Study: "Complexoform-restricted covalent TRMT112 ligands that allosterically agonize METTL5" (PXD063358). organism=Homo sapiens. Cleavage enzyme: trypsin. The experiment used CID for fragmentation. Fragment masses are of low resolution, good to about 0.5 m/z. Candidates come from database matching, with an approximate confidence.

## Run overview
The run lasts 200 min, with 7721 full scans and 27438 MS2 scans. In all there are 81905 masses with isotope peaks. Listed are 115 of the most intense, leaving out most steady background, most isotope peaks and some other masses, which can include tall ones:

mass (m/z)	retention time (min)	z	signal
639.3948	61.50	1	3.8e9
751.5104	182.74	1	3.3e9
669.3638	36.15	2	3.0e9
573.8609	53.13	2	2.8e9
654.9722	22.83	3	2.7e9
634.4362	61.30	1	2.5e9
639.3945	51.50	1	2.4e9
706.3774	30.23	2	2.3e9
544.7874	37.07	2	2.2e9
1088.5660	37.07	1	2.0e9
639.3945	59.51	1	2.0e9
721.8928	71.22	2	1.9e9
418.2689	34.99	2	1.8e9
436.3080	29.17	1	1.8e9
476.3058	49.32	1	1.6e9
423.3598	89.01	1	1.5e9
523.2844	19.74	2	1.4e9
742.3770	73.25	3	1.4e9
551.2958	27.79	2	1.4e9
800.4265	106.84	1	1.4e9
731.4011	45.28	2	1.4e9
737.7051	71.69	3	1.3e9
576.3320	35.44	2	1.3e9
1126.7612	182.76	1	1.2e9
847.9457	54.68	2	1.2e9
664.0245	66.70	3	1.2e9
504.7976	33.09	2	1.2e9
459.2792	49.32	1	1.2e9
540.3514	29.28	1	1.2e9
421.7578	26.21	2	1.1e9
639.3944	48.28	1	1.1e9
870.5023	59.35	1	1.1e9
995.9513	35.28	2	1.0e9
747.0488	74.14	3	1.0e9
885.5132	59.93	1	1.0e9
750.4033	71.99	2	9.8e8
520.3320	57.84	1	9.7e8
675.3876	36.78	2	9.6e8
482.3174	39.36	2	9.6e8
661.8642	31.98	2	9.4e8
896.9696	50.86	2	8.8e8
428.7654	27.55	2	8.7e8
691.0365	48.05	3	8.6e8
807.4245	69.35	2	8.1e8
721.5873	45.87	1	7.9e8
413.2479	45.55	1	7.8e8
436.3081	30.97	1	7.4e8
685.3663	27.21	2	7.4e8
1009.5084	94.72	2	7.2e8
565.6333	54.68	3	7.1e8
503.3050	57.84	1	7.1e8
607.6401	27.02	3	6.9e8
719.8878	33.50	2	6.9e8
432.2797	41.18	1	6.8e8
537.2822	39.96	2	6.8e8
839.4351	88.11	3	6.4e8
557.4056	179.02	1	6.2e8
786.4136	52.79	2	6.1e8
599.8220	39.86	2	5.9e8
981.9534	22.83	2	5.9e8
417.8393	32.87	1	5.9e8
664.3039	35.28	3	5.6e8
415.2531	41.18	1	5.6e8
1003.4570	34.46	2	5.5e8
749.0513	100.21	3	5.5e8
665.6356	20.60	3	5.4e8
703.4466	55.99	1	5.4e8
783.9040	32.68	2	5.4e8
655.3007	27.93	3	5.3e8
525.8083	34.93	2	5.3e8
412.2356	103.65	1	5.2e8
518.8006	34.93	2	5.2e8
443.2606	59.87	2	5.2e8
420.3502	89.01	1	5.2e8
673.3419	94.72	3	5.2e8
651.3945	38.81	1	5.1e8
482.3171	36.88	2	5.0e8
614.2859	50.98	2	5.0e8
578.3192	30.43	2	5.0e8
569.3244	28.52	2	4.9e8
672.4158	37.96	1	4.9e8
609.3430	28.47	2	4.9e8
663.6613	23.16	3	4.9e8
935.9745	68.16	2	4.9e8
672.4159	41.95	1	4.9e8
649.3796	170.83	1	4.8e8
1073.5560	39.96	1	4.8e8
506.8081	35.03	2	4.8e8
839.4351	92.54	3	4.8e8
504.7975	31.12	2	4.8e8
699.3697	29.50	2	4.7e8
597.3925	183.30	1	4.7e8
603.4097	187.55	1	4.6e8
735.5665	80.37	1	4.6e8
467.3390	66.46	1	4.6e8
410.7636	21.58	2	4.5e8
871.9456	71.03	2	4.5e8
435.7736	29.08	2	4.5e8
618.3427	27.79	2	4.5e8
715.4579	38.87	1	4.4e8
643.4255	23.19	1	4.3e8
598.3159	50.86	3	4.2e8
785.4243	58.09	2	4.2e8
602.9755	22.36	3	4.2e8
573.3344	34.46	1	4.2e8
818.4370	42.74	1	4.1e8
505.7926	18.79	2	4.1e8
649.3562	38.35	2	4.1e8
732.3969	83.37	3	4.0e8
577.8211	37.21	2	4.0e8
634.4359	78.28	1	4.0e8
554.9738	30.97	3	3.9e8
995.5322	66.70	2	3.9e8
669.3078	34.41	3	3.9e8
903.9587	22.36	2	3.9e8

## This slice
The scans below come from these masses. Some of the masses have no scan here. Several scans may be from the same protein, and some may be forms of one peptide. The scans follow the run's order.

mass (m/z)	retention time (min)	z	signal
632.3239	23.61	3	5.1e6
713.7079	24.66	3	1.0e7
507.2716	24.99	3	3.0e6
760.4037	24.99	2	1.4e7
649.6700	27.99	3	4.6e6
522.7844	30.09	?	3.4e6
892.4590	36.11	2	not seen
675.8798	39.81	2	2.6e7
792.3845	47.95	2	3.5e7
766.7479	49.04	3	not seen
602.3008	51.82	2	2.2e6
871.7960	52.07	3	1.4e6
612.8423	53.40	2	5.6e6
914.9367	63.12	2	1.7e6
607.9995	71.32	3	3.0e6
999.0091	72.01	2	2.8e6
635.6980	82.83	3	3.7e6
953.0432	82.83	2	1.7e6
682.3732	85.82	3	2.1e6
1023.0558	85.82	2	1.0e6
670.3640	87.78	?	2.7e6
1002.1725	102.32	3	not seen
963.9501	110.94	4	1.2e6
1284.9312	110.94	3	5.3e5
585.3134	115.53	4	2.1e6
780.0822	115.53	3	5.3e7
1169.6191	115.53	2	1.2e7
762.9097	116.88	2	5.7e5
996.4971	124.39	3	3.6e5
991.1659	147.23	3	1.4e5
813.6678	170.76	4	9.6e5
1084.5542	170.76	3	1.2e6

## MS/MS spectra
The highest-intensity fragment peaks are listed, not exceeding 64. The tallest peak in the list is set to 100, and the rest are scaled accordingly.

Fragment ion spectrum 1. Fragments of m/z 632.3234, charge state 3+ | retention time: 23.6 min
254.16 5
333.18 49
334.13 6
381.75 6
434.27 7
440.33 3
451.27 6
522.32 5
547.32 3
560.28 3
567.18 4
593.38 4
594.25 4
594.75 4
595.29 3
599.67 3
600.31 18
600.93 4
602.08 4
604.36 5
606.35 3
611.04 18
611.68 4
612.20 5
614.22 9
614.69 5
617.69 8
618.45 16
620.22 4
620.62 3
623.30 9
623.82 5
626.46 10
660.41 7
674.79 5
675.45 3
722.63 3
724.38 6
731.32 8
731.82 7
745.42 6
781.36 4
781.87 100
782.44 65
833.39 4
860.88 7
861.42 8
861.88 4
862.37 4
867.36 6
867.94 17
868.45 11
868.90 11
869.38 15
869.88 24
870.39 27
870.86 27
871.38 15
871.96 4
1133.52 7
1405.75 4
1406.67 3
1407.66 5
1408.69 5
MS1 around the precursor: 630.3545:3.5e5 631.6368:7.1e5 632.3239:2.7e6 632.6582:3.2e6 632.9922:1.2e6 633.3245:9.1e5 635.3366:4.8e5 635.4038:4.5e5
Ion assignments:
mz,ion
333.18,y3
547.32,y5
660.41,y6
1133.52,y10
567.18,y10^2
731.32,y13^2
434.27,b1
606.35,b3
381.75,b4^2
618.45,b8^2
674.79,b9^2
724.38,b10^2
781.87,b11^2
861.42,b13^2
745.42,b4-NH3
626.46,p-H2O^3
Proposed peptide: [TMTpro]-ETARPSC[Carbamidomethyl]EIVDGTR, probability 0.99

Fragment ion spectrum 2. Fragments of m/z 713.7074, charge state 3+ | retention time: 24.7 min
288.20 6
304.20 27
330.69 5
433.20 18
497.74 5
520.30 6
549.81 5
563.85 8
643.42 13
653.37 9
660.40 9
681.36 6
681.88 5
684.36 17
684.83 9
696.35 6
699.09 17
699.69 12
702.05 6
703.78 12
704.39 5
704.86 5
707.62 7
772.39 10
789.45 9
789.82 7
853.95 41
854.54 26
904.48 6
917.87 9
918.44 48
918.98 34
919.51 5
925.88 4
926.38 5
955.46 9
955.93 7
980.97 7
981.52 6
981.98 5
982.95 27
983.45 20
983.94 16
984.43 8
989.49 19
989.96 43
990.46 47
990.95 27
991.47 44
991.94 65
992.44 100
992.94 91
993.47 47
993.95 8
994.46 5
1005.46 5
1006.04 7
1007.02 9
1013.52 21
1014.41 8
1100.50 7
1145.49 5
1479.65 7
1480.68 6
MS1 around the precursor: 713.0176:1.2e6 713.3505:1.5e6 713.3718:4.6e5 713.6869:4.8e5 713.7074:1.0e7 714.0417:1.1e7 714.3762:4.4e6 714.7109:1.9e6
Ion assignments:
mz,ion
304.20,y2
433.20,y3
772.39,y6
1013.52,y9
1100.50,y10
1479.65,y14
660.40,b3
330.69,b3^2
520.30,b7^2
563.85,b8^2
684.36,b11^2
789.45,b13^2
918.44,b15^2
982.95,b16^2
643.42,b3-NH3
853.95,y16^2 or b14^2
1014.41,y9+i
1480.68,y14+i
Proposed peptide: [TMTpro]-QARPGPQSPGSPLEEER, probability 0.99

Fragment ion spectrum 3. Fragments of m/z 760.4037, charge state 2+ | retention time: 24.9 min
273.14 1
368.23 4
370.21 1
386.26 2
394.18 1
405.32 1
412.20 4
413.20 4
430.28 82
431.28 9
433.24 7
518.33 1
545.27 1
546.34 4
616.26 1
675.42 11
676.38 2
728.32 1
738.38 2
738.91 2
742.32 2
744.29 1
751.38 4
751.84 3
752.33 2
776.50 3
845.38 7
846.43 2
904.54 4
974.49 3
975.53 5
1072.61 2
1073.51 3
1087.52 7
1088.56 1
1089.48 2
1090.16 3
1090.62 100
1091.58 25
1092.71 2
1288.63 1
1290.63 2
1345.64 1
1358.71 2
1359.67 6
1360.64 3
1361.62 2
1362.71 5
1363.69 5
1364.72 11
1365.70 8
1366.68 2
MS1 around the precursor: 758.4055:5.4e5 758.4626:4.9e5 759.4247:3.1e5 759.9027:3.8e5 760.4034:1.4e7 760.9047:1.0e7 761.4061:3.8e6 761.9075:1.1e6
Ion assignments:
mz,ion
430.28,y4
845.38,y8
974.49,y9
1087.52,y10
433.24,b1
546.34,b2
675.42,b3
776.50,b4
904.54,b5
975.53,b6
1090.62,b7
1288.63,b9
412.20,y4-H2O
1072.61,b7-H2O
1073.51,b7-NH3
405.32,a1
518.33,a2
751.38,p-H2O^2
431.28,y4+i
676.38,b3+i
846.43,y8+i
1088.56,y10+i
1091.58,b7+i
Proposed peptide: [TMTpro]-QLETQADPTGR, probability 0.99

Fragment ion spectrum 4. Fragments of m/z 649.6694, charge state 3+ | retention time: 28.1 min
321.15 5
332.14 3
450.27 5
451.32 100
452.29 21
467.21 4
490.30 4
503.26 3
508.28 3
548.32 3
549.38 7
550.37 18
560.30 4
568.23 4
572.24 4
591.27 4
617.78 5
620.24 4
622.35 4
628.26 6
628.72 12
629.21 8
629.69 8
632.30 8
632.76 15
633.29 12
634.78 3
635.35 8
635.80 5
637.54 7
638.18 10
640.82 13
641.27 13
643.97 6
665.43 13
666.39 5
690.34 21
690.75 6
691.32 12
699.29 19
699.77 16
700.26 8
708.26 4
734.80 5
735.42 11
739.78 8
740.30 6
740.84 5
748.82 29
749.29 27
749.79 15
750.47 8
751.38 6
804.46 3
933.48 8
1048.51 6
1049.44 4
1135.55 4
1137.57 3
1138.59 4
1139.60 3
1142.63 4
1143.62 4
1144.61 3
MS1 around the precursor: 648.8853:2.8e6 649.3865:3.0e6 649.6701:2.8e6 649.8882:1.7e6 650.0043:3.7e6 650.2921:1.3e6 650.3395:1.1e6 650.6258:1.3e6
Ion assignments:
mz,ion
451.32,y1
550.37,y2
665.43,y3
450.27,y5^2
1143.62,y7
572.24,y7^2
629.21,y8^2
490.30,b2
591.27,b3
804.46,b5
933.48,b6
467.21,b6^2
1048.51,b7
1135.55,b8
568.23,b8^2
699.29,b10^2
748.82,b11^2
632.76,b9-H2O^2
739.78,b11-H2O^2
690.34,b4 or b10-H2O^2
452.29,y1+i
666.39,y3+i
1049.44,b7+i
1144.61,y7+i
Proposed peptide: [TMTpro]-GQTVNEDSM[Oxidation]DVK[TMTpro], probability 0.99

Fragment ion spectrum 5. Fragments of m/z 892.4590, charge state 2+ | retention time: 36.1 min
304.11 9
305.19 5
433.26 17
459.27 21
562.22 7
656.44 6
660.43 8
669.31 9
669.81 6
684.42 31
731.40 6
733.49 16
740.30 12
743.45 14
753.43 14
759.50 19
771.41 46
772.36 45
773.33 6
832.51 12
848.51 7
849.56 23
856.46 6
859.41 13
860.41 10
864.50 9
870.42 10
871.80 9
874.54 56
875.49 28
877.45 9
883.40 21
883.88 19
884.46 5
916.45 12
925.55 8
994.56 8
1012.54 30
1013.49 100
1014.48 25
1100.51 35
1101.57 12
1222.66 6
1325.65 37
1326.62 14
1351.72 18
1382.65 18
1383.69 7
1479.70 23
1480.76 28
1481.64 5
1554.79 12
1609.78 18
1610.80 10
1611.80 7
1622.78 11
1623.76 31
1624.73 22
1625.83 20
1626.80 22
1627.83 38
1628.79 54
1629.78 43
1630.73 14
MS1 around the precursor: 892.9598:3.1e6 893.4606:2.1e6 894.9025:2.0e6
Against scan 2, this peptide measures about 355.20 Da lighter. The peaks in common include scan 2's y2, y3, y9 and y10.
Ion assignments:
mz,ion
304.11,y2
433.26,y3
562.22,y4
859.41,y7
916.45,y8
1013.49,y9
1100.51,y10
1325.65,y12
1382.65,y13
459.27,b2
684.42,b4
771.41,b5
925.55,b7
1012.54,b8
1222.66,b10
1351.72,b11
1480.76,b12
1609.78,b13
753.43,b5-H2O
994.56,b8-H2O
656.44,a4
743.45,a5
883.40,p-H2O^2
1014.48,y9+i
1101.57,y10+i
1326.62,y12+i
1383.69,y13+i
1481.64,b12+i
1610.80,b13+i
Proposed peptide: [TMTpro]-PGPQSPGSPLEEER, probability 0.99

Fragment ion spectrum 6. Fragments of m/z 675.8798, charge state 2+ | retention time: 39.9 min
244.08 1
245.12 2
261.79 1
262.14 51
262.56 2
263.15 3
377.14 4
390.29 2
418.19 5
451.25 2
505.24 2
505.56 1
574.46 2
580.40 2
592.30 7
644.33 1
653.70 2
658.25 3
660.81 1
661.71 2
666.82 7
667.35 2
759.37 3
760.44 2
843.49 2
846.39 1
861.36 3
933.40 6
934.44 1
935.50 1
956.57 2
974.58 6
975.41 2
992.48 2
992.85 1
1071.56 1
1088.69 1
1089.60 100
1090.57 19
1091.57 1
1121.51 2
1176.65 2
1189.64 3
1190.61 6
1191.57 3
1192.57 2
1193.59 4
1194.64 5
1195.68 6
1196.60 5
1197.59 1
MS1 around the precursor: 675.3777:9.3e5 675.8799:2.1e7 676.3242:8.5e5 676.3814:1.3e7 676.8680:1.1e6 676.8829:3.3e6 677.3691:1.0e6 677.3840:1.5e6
Ion assignments:
mz,ion
759.37,y7
592.30,b3
1176.65,b9
861.36,b6-H2O
974.58,b7-H2O
666.82,p-H2O^2
Proposed peptide: [TMTpro]-AESGTELLAR, probability 0.90

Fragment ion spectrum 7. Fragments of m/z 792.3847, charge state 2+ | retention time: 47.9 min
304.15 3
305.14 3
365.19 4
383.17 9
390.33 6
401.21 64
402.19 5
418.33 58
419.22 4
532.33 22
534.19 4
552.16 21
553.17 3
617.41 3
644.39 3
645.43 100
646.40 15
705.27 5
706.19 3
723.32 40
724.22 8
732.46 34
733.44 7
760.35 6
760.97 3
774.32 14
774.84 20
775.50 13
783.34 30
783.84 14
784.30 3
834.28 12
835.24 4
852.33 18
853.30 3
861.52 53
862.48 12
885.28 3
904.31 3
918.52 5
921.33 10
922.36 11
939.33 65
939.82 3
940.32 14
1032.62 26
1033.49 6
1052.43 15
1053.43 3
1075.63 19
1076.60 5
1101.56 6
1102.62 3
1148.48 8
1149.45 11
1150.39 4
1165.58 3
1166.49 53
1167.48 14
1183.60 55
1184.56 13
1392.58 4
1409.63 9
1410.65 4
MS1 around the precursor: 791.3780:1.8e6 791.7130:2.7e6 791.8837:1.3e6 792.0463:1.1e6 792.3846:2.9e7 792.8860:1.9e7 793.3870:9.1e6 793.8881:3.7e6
Ion assignments: no ion series assigned
Proposed peptide: unknown

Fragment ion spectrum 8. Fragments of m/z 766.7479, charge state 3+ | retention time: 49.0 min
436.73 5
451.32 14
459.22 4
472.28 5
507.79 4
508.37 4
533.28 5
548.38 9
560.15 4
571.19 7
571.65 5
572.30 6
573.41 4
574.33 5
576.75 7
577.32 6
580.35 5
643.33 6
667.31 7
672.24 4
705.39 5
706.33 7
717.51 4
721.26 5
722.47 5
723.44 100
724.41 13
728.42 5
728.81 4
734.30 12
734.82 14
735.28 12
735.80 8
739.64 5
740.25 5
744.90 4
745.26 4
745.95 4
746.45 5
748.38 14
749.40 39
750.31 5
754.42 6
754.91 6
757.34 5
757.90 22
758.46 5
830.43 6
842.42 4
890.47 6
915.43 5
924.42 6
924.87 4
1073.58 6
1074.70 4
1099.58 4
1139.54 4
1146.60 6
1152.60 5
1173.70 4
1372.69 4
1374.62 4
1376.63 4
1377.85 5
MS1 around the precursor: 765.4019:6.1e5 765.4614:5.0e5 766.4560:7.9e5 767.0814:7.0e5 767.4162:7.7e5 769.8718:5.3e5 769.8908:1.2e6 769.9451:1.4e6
Ion assignments:
mz,ion
451.32,y1
754.42,y4
1152.60,y8
1146.60,b7
830.43,b12^2
758.46,b4-NH3
Proposed peptide: K[TMTpro]NDILEEPVDSDSTK[TMTpro], probability 0.40

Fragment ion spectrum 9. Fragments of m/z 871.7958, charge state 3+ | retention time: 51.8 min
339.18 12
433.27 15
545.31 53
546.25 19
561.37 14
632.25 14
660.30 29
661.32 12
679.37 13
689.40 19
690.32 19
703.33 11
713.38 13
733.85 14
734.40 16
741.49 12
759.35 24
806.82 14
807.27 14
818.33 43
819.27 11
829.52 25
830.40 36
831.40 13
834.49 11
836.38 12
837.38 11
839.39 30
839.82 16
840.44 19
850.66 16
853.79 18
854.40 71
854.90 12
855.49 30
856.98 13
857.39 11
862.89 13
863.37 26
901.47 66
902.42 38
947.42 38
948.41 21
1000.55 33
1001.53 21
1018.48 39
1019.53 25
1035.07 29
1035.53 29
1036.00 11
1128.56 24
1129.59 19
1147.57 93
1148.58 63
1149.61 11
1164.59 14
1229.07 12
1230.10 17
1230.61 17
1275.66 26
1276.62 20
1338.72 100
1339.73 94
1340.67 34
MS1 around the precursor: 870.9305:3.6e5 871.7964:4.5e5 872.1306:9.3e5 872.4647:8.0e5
Ion assignments:
mz,ion
545.31,y5
660.30,y6
759.35,y7
830.40,y8
901.47,y9
1000.55,y10
1128.56,y11
1338.72,y13
1275.66,b8
807.27,b11^2
856.98,b12^2
1035.53,b16^2
734.40,b10-H2O^2
546.25,y5+i
661.32,y6+i
831.40,y8+i
902.42,y9+i
1001.53,y10+i
1129.59,y11+i
1276.62,b8+i
1339.73,y13+i
Proposed peptide: QQQEEAEK[TMTpro]PLQVAAVDSSVPR, probability 0.90

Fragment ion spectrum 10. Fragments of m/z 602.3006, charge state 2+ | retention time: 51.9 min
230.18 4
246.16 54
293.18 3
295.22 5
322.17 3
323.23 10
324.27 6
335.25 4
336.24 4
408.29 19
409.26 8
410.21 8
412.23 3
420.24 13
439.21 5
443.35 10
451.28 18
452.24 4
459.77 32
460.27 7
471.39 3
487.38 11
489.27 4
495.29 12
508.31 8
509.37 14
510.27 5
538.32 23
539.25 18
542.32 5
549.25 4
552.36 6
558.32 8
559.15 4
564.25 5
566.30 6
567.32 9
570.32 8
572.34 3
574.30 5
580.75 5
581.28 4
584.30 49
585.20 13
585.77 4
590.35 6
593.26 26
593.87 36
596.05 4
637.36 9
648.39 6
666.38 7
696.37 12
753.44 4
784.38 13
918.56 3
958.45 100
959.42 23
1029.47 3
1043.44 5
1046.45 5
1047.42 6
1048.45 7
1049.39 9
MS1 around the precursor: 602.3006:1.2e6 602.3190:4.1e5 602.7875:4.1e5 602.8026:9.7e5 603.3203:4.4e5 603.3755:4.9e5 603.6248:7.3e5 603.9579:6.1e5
Ion assignments:
mz,ion
246.16,y2
508.31,y4
637.36,y5
784.38,y6
420.24,b1
567.32,b2
696.37,b3
958.45,b5
1029.47,b6
549.25,b2-H2O
593.26,p-H2O^2
959.42,b5+i
Proposed peptide: [TMTpro]-DFEFDAR, probability 0.95

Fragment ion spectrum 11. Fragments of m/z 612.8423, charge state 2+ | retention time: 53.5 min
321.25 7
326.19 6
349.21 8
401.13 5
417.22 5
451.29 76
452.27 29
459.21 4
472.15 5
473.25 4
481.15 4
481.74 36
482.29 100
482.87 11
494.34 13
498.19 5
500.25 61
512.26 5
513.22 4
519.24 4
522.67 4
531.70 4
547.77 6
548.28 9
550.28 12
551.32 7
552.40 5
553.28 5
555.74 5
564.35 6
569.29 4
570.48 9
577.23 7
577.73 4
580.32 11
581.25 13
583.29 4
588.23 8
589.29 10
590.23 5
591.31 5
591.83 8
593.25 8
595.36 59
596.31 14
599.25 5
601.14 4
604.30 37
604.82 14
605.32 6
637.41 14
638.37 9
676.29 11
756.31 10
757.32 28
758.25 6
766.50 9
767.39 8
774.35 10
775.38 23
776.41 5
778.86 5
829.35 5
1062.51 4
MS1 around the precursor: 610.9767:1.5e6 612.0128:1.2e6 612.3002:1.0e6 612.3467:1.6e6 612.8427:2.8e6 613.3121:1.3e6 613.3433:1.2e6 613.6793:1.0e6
Ion assignments:
mz,ion
451.29,y1
550.28,y2
637.41,y3
766.50,y4
482.29,y6^2
459.21,b4
588.23,b5
774.35,b7
756.31,b7-H2O
604.30,p-H2O^2
604.82,p-NH3^2
452.27,y1+i
Proposed peptide: DFPVESVK[TMTpro], probability 0.99

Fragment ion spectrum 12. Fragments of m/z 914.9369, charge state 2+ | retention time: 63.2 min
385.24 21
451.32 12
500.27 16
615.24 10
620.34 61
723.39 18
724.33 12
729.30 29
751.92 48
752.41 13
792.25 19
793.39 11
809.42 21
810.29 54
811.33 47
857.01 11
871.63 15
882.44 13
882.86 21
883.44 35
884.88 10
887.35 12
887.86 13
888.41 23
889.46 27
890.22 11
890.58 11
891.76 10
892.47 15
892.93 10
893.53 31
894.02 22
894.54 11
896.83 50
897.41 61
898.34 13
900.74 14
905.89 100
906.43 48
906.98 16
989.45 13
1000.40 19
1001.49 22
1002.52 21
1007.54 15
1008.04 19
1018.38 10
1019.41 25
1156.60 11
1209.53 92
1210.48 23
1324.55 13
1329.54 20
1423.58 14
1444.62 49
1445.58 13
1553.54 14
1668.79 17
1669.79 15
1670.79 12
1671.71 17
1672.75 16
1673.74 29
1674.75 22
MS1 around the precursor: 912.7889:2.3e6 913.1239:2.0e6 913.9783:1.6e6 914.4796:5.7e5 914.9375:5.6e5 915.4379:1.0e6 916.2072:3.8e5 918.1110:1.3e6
Ion assignments:
mz,ion
385.24,y3
500.27,y4
615.24,y5
989.45,y8
1209.53,y10
1324.55,y11
1423.58,y12
620.34,b3
1329.54,b9
1444.62,b10
905.89,p-H2O^2
1210.48,y10+i
1445.58,b10+i
Proposed peptide: [TMTpro]-TVDGYMNEDDLPR, probability 0.99

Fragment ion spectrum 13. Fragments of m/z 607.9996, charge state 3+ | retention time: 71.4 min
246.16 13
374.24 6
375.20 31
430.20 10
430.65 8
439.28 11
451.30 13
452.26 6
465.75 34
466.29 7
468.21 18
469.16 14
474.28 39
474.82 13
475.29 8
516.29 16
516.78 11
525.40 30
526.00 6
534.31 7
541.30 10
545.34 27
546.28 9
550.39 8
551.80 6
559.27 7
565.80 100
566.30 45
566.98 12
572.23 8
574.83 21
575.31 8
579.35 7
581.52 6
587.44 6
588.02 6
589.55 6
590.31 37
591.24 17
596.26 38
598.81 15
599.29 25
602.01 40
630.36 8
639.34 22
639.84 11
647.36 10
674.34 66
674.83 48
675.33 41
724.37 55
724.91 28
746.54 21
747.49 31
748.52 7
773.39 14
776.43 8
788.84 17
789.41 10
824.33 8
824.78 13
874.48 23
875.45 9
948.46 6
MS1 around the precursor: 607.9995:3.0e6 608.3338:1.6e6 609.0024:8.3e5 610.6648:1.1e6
Ion assignments:
mz,ion
246.16,y2
375.20,y3
474.28,y4
545.34,y5
674.34,y6
773.39,y7
874.48,y8
534.31,b2
647.36,b3
776.43,b4
948.46,b6
525.40,b7^2
574.83,b8^2
639.34,b9^2
674.83,b10^2
724.37,b11^2
789.41,b12^2
824.78,b13^2
579.35,y11-H2O^2
565.80,b8-H2O^2
516.29,b2-H2O or b7-H2O^2
602.01,p-H2O^3
546.28,y5+i
875.45,y8+i
Proposed peptide: [TMTpro]-QTIETATVEAVEAR, probability 0.99

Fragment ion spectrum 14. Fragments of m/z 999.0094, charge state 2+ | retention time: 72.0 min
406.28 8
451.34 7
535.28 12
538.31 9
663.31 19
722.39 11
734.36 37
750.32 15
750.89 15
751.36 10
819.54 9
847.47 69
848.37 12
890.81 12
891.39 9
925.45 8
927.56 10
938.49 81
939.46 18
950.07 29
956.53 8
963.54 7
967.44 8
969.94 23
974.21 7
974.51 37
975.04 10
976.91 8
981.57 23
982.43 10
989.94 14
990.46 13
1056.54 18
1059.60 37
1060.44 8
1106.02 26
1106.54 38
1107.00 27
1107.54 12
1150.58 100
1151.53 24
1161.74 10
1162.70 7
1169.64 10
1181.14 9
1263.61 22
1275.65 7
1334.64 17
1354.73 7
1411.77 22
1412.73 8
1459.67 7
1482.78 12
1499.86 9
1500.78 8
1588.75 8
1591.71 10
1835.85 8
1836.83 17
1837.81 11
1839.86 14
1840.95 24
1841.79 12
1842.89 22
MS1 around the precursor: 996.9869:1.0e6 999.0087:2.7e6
Ion assignments:
mz,ion
538.31,y4
722.39,y6
938.49,y8
1150.58,y10
1263.61,y11
1334.64,y12
1591.71,y14
406.28,b1
535.28,b2
663.31,b3
734.36,b4
847.47,b5
1059.60,b7
1275.65,b9
1459.67,b11
1588.75,b12
927.56,b6-NH3
819.54,a5
989.94,p-H2O^2
848.37,b5+i
939.46,y8+i
1060.44,b7+i
1151.53,y10+i
Proposed peptide: [TMTpro]-TEQALPDSELAEYAR, probability 0.99

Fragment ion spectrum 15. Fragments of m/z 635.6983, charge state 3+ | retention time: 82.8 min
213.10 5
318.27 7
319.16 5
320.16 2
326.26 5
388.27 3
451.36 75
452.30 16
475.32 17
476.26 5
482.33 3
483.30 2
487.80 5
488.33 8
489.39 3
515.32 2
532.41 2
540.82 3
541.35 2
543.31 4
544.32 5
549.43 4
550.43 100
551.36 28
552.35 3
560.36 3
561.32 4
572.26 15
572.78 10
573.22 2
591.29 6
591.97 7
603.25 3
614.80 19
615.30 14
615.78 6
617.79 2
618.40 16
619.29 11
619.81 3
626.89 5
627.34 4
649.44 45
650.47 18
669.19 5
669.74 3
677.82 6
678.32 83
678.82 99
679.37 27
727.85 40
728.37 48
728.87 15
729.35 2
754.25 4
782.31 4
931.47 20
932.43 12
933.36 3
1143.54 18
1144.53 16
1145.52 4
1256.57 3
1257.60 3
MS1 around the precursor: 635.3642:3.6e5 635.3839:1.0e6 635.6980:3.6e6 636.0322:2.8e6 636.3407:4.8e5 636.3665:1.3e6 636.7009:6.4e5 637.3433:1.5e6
Ion assignments:
mz,ion
451.36,y1
550.43,y2
649.44,y3
487.80,y6^2
475.32,b2
931.47,b6
1143.54,b8
572.78,b8^2
1256.57,b9
678.82,b10^2
728.37,b11^2
532.41,y2-H2O
619.81,b9-H2O^2
544.32,a3
452.30,y1+i
476.26,b2+i
551.36,y2+i
650.47,y3+i
932.43,b6+i
1144.53,b8+i
1257.60,b9+i
Proposed peptide: [TMTpro]-GLPEDDPDIVVK[TMTpro], probability 0.99

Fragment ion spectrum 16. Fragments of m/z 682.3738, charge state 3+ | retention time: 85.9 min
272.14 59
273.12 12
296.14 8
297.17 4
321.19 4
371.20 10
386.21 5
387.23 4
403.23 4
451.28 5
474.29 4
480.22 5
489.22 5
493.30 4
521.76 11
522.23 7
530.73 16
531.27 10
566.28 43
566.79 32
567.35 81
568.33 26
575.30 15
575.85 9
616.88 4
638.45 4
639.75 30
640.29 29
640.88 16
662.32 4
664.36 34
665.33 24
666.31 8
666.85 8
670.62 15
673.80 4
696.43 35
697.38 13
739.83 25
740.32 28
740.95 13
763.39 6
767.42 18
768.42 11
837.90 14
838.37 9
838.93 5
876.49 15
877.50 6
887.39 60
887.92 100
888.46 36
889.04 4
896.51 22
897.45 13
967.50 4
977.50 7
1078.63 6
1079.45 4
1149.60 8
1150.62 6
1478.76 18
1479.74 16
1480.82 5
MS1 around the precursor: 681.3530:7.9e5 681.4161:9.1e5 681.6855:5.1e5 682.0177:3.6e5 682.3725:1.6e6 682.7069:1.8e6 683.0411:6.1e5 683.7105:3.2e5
Ion assignments:
mz,ion
272.14,y2
371.20,y3
567.35,y5
696.43,y6
767.42,y7
896.51,y8
967.50,y9
763.39,b4
876.49,b5
977.50,b6
1078.63,b7
1149.60,b8
575.30,b8^2
639.75,b9^2
1478.76,b11
740.32,b11^2
837.90,b13^2
887.92,b14^2
566.28,b8-H2O^2
666.85,b10-H2O^2 or b10-NH3^2
568.33,y5+i
697.38,y6+i
768.42,y7+i
877.50,b5+i
897.45,y8+i
1079.45,b7+i
1150.62,b8+i
1479.74,b11+i
Proposed peptide: [TMTpro]-ELSEITTAEAEPVVPR, probability 0.99

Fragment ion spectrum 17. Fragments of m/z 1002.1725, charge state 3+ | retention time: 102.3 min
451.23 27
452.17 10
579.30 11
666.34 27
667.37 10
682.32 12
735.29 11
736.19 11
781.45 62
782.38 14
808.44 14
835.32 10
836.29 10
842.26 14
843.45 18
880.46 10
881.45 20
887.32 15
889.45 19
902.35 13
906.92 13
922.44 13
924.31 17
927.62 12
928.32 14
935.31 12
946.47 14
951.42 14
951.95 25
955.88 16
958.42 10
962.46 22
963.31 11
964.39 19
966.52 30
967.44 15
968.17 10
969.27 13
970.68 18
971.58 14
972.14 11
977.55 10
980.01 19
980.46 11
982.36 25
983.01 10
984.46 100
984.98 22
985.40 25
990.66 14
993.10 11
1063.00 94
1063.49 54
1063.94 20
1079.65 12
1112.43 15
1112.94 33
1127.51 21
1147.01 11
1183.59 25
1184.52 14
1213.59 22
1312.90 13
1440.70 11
Ion assignments:
mz,ion
451.23,y1
579.30,y2
666.34,y3
781.45,y4
880.46,y5
951.42,y6
1079.65,y7
968.17,y14^2
808.44,b4
1183.59,b7
1440.70,b9
906.92,b12^2
1063.00,b15^2
1112.94,b16^2
1213.59,b18^2 or y18^2
667.37,y3+i
782.38,y4+i
1184.52,b7+i
Proposed peptide: [TMTpro]-M[Oxidation]QEVDFLEQNEELQAVDSQK[TMTpro], probability 0.99

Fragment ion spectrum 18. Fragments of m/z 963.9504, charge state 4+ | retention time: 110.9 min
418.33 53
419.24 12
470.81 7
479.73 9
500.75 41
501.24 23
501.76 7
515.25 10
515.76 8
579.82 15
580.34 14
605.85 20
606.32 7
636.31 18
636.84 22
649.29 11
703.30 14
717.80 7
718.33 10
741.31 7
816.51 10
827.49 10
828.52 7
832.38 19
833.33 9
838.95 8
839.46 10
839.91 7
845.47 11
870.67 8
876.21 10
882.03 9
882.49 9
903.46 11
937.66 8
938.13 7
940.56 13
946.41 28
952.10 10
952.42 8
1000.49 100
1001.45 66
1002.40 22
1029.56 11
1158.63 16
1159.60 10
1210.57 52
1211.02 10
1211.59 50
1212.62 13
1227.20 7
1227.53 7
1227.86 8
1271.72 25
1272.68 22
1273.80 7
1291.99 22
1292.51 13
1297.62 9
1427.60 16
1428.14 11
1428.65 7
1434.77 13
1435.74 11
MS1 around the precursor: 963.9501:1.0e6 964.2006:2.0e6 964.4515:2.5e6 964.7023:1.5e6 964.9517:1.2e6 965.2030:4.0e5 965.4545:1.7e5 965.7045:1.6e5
Ion assignments:
mz,ion
703.30,y6
832.38,y7
903.46,y8
1000.49,y9
500.75,y9^2
1210.57,y11
605.85,y11^2
1297.62,y12
649.29,y12^2
1291.99,y22^2
418.33,b1
515.25,b2
845.47,b5
1029.56,b7
1158.63,b8
1271.72,b9
1434.77,b10
838.95,b12^2
741.31,b4-NH3
827.49,b5-H2O
940.56,b6-H2O
419.24,b1+i
833.33,y7+i
1001.45,y9+i
1159.60,b8+i
1272.68,b9+i
1435.74,b10+i
Proposed peptide: [TMTpro]-IPQDSIAEIYNQC[Carbamidomethyl]EEQGM[Oxidation]ESPLPAEDDNAIR, probability 0.90

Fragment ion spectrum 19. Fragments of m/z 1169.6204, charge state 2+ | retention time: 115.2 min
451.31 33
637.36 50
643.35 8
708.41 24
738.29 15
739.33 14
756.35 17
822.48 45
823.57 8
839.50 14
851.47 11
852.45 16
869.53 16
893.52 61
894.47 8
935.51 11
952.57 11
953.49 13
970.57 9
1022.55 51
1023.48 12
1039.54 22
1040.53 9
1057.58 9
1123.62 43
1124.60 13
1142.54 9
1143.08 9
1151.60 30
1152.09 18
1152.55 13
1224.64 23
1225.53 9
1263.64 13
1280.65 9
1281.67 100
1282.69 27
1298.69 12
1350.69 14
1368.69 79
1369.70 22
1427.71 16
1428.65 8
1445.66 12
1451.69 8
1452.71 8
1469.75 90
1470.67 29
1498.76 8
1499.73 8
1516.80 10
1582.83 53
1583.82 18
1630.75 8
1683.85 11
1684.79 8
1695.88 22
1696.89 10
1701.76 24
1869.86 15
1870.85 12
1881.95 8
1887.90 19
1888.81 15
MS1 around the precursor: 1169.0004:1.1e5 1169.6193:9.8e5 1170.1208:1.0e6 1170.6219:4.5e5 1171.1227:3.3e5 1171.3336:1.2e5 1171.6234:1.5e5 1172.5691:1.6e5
Ion assignments:
mz,ion
451.31,y1
637.36,y2
708.41,y3
822.48,y4
893.52,y5
1022.55,y6
1123.62,y7
1224.64,y8
1281.67,y9
1368.69,y10
1469.75,y11
1582.83,y12
1695.88,y13
1881.95,y14
643.35,b5
756.35,b6
869.53,b7
970.57,b8
1057.58,b9
1445.66,b13
1516.80,b14
1630.75,b15
1701.76,b16
1887.90,b17
1263.64,y9-H2O
1350.69,y10-H2O
1451.69,y11-H2O
738.29,b6-H2O
851.47,b7-H2O
852.45,b7-NH3
952.57,b8-H2O
953.49,b8-NH3
1039.54,b9-H2O
1298.69,b12-H2O
1427.71,b13-H2O
1498.76,b14-H2O
1499.73,b14-NH3
1683.85,b16-H2O
1869.86,b17-H2O
823.57,y4+i
894.47,y5+i
1023.48,y6+i
1124.60,y7+i
1225.53,y8+i
1282.69,y9+i
1369.70,y10+i
1470.67,y11+i
1583.82,y12+i
1696.89,y13+i
1888.81,b17+i
Proposed peptide: INTQWLLTSGTTEANAWK[TMTpro], probability 0.99

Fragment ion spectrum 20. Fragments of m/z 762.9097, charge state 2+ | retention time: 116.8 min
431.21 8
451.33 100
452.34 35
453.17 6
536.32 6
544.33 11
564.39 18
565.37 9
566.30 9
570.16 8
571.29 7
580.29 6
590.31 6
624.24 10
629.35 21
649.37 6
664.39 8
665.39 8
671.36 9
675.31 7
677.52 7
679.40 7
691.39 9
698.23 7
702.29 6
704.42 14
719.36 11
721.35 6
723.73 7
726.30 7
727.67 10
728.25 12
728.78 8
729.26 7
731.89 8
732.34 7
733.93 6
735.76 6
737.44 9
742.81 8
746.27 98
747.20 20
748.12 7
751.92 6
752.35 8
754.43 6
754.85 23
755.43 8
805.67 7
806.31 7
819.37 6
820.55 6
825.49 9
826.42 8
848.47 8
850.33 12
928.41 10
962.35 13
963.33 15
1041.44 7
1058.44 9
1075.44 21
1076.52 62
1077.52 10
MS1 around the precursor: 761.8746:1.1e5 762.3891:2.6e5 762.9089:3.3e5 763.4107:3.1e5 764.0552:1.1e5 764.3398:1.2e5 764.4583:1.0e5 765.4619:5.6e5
Ion assignments: no ion series assigned
Proposed peptide: none found

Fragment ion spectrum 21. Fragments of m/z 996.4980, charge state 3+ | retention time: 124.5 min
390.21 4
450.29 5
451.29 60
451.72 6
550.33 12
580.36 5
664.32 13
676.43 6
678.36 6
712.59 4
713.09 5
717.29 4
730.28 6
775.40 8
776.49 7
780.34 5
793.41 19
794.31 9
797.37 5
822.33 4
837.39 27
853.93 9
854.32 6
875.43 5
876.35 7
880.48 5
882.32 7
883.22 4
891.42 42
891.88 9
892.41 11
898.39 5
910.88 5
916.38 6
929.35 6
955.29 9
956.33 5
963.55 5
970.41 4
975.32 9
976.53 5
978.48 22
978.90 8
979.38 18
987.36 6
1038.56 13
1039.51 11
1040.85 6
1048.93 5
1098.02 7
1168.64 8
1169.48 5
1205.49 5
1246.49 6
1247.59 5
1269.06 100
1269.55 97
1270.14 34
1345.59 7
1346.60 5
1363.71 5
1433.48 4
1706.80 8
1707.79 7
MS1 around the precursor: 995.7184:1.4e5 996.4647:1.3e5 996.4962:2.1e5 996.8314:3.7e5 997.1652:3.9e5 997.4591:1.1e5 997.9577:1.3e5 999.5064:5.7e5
Ion assignments:
mz,ion
451.29,y1
550.33,y2
664.32,y3
793.41,y4
1039.51,y6
1168.64,y7
676.43,b3
891.42,b5
1246.49,b8
1345.59,b9
1706.80,b12
853.93,b12^2
975.32,b14^2
1098.02,b16^2
1269.06,b19^2
775.40,y4-H2O
875.43,y5-NH3
1363.71,y9-NH3
970.41,b6-H2O
794.31,y4+i
1169.48,y7+i
1247.59,b8+i
1346.60,b9+i
1707.79,b12+i
Proposed peptide: [TMTpro]-QQDSQPEEVM[Oxidation]DVLEM[Oxidation]VENVK[TMTpro], probability 0.99

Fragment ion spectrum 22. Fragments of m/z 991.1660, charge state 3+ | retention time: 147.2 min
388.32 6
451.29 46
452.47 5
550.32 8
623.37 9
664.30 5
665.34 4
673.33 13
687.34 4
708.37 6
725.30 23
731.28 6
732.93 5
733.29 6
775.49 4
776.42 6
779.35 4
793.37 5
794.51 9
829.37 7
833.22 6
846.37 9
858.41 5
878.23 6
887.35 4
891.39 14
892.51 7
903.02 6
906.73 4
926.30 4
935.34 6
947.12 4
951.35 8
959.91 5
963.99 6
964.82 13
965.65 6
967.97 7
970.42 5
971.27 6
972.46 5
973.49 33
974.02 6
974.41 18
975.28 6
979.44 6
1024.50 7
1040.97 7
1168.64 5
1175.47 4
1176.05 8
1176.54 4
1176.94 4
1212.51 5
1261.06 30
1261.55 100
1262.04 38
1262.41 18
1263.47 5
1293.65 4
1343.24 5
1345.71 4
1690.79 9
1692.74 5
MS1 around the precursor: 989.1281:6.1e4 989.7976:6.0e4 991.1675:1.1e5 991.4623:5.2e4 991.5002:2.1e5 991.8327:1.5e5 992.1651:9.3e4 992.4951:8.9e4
Relative to scan 21, this peptide measures about 16.00 Da lighter. Shared peaks include that scan's b5, b9, y1, y2, y4 and y7. Moved by the same mass, divided by the ion's charge: that scan's b12 to 1690.79, b12^2 to 846.37, b19^2 to 1261.55.
Ion assignments:
mz,ion
451.29,y1
550.32,y2
793.37,y4
1168.64,y7
891.39,b5
1345.71,b9
673.33,b9^2
1690.79,b12
846.37,b12^2
1261.55,b19^2
775.49,y4-H2O
776.42,y4-NH3
970.42,b6-H2O
452.47,y1+i
Proposed peptide: [TMTpro]-QQDSQPEEVMDVLEM[Oxidation]VENVK[TMTpro], probability 0.85

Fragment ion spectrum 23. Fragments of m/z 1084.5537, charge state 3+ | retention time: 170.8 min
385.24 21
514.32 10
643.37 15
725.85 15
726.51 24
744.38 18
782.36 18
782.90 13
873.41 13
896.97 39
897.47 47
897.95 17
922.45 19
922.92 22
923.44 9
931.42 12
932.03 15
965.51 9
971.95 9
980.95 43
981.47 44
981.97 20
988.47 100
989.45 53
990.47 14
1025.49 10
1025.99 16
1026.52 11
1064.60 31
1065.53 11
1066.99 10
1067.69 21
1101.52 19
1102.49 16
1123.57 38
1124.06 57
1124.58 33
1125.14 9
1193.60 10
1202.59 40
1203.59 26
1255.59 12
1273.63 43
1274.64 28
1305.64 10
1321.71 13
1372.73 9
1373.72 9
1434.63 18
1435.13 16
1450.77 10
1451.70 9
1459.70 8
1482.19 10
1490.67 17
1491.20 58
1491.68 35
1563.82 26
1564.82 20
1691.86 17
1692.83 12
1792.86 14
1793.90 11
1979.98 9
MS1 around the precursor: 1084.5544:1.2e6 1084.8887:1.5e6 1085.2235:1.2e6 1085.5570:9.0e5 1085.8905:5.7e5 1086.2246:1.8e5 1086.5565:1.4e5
Ion assignments:
mz,ion
385.24,y3
514.32,y4
643.37,y5
744.38,y6
873.41,y7
988.47,y8
1101.52,y9
1202.59,y10
1273.63,y11
1372.73,y12
1459.70,y13
965.51,b6
1064.60,b7
1193.60,b8
1321.71,b9
1450.77,b10
725.85,b10^2
1563.82,b11
1691.86,b12
1792.86,b13
896.97,b13^2
1025.99,b16^2
1305.64,b21^2
1434.63,b23^2
1491.20,b24^2
1255.59,y11-H2O
931.42,b14-H2O^2
980.95,b15-H2O^2
1066.99,b17-H2O^2
1123.57,b18-H2O^2
989.45,y8+i
1065.53,b7+i
1102.49,y9+i
1203.59,y10+i
1274.64,y11+i
1373.72,y12+i
1451.70,b10+i
1564.82,b11+i
1692.83,b12+i
1793.90,b13+i
Proposed peptide: [TMTpro]-VM[Oxidation]VDSLVEQEIQTSVATLDETEELPR, probability 0.99

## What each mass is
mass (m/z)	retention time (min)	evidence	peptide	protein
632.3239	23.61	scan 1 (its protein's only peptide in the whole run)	[TMTpro]-ETARPSC[Carbamidomethyl]EIVDGTR	GBF1 (rests on one peptide)
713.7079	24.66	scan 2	[TMTpro]-QARPGPQSPGSPLEEER	NCF1B (or a close relative)
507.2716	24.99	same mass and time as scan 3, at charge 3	[TMTpro]-QLETQADPTGR	MYD88
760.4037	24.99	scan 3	[TMTpro]-QLETQADPTGR	MYD88
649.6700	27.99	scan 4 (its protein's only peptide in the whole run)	[TMTpro]-GQTVNEDSM[Oxidation]DVK[TMTpro]	SCML2 (rests on one peptide)
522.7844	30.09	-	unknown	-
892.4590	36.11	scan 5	[TMTpro]-PGPQSPGSPLEEER	NCF1B (or a close relative)
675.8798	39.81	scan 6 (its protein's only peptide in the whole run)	[TMTpro]-AESGTELLAR	XRCC2 (rests on one peptide)
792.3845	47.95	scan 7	unknown	-
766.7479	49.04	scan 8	K[TMTpro]NDILEEPVDSDSTK[TMTpro] (only a guess)	ZNF644, if the peptide is right
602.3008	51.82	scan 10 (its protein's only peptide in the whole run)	[TMTpro]-DFEFDAR	ZC3H10 (rests on one peptide)
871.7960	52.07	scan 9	QQQEEAEK[TMTpro]PLQVAAVDSSVPR	MYD88
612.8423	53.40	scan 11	DFPVESVK[TMTpro]	PNN
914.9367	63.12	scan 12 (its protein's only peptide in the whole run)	[TMTpro]-TVDGYMNEDDLPR	CDCA7 (rests on one peptide)
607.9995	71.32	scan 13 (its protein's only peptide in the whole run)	[TMTpro]-QTIETATVEAVEAR	PPP3CC (rests on one peptide)
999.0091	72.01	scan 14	[TMTpro]-TEQALPDSELAEYAR	PLEKHH3
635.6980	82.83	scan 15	[TMTpro]-GLPEDDPDIVVK[TMTpro]	PLEKHH3
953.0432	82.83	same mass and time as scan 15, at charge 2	[TMTpro]-GLPEDDPDIVVK[TMTpro]	PLEKHH3
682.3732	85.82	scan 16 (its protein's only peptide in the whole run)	[TMTpro]-ELSEITTAEAEPVVPR	TSC1 (rests on one peptide)
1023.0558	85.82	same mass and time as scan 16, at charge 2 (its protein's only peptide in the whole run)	[TMTpro]-ELSEITTAEAEPVVPR	TSC1 (rests on one peptide)
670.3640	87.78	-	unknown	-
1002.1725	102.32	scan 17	[TMTpro]-M[Oxidation]QEVDFLEQNEELQAVDSQK[TMTpro]	ZNF644
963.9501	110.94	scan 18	[TMTpro]-IPQDSIAEIYNQC[Carbamidomethyl]EEQGM[Oxidation]ESPLPAEDDNAIR	NUP107
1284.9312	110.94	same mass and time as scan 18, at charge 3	[TMTpro]-IPQDSIAEIYNQC[Carbamidomethyl]EEQGM[Oxidation]ESPLPAEDDNAIR	NUP107
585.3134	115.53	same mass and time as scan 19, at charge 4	INTQWLLTSGTTEANAWK[TMTpro]	Streptavidin (P22629) of Streptomyces avidinii, a contaminant
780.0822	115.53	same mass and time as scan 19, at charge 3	INTQWLLTSGTTEANAWK[TMTpro]	Streptavidin (P22629) of Streptomyces avidinii, a contaminant
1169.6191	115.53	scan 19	INTQWLLTSGTTEANAWK[TMTpro]	Streptavidin (P22629) of Streptomyces avidinii, a contaminant
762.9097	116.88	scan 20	unknown	-
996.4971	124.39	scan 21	[TMTpro]-QQDSQPEEVM[Oxidation]DVLEM[Oxidation]VENVK[TMTpro]	PNN
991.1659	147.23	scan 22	[TMTpro]-QQDSQPEEVMDVLEM[Oxidation]VENVK[TMTpro]	PNN
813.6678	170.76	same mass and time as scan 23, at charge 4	[TMTpro]-VM[Oxidation]VDSLVEQEIQTSVATLDETEELPR	NUP107
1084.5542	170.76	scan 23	[TMTpro]-VM[Oxidation]VDSLVEQEIQTSVATLDETEELPR	NUP107

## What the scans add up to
- Scans 2 and 5: 2 peptides of Putative neutrophil cytosol factor 1B (NCF1B, A6NI72). These scans cover residues 339-355 of its 391 residues. Each could also come from a close relative.
- Scans 3 and 9: 2 peptides of Myeloid differentiation primary response protein MyD88 (MYD88, Q99836). These scans cover residues 63-73 and 120-140 of its 296 residues.
- Scans 11, 21 and 22: 2 peptides of Pinin (PNN, Q9H307). These scans cover residues 378-397 and 529-536 of its 717 residues.
- Scans 14 and 15: 2 peptides of Pleckstrin homology domain-containing family H member 3 (PLEKHH3, Q7Z736). These scans cover residues 88-99 and 360-374 of its 793 residues.
- Scans 18 and 23: 2 peptides of Nuclear pore complex protein Nup107 (NUP107, P57740). These scans cover residues 455-480 and 715-745 of its 925 residues.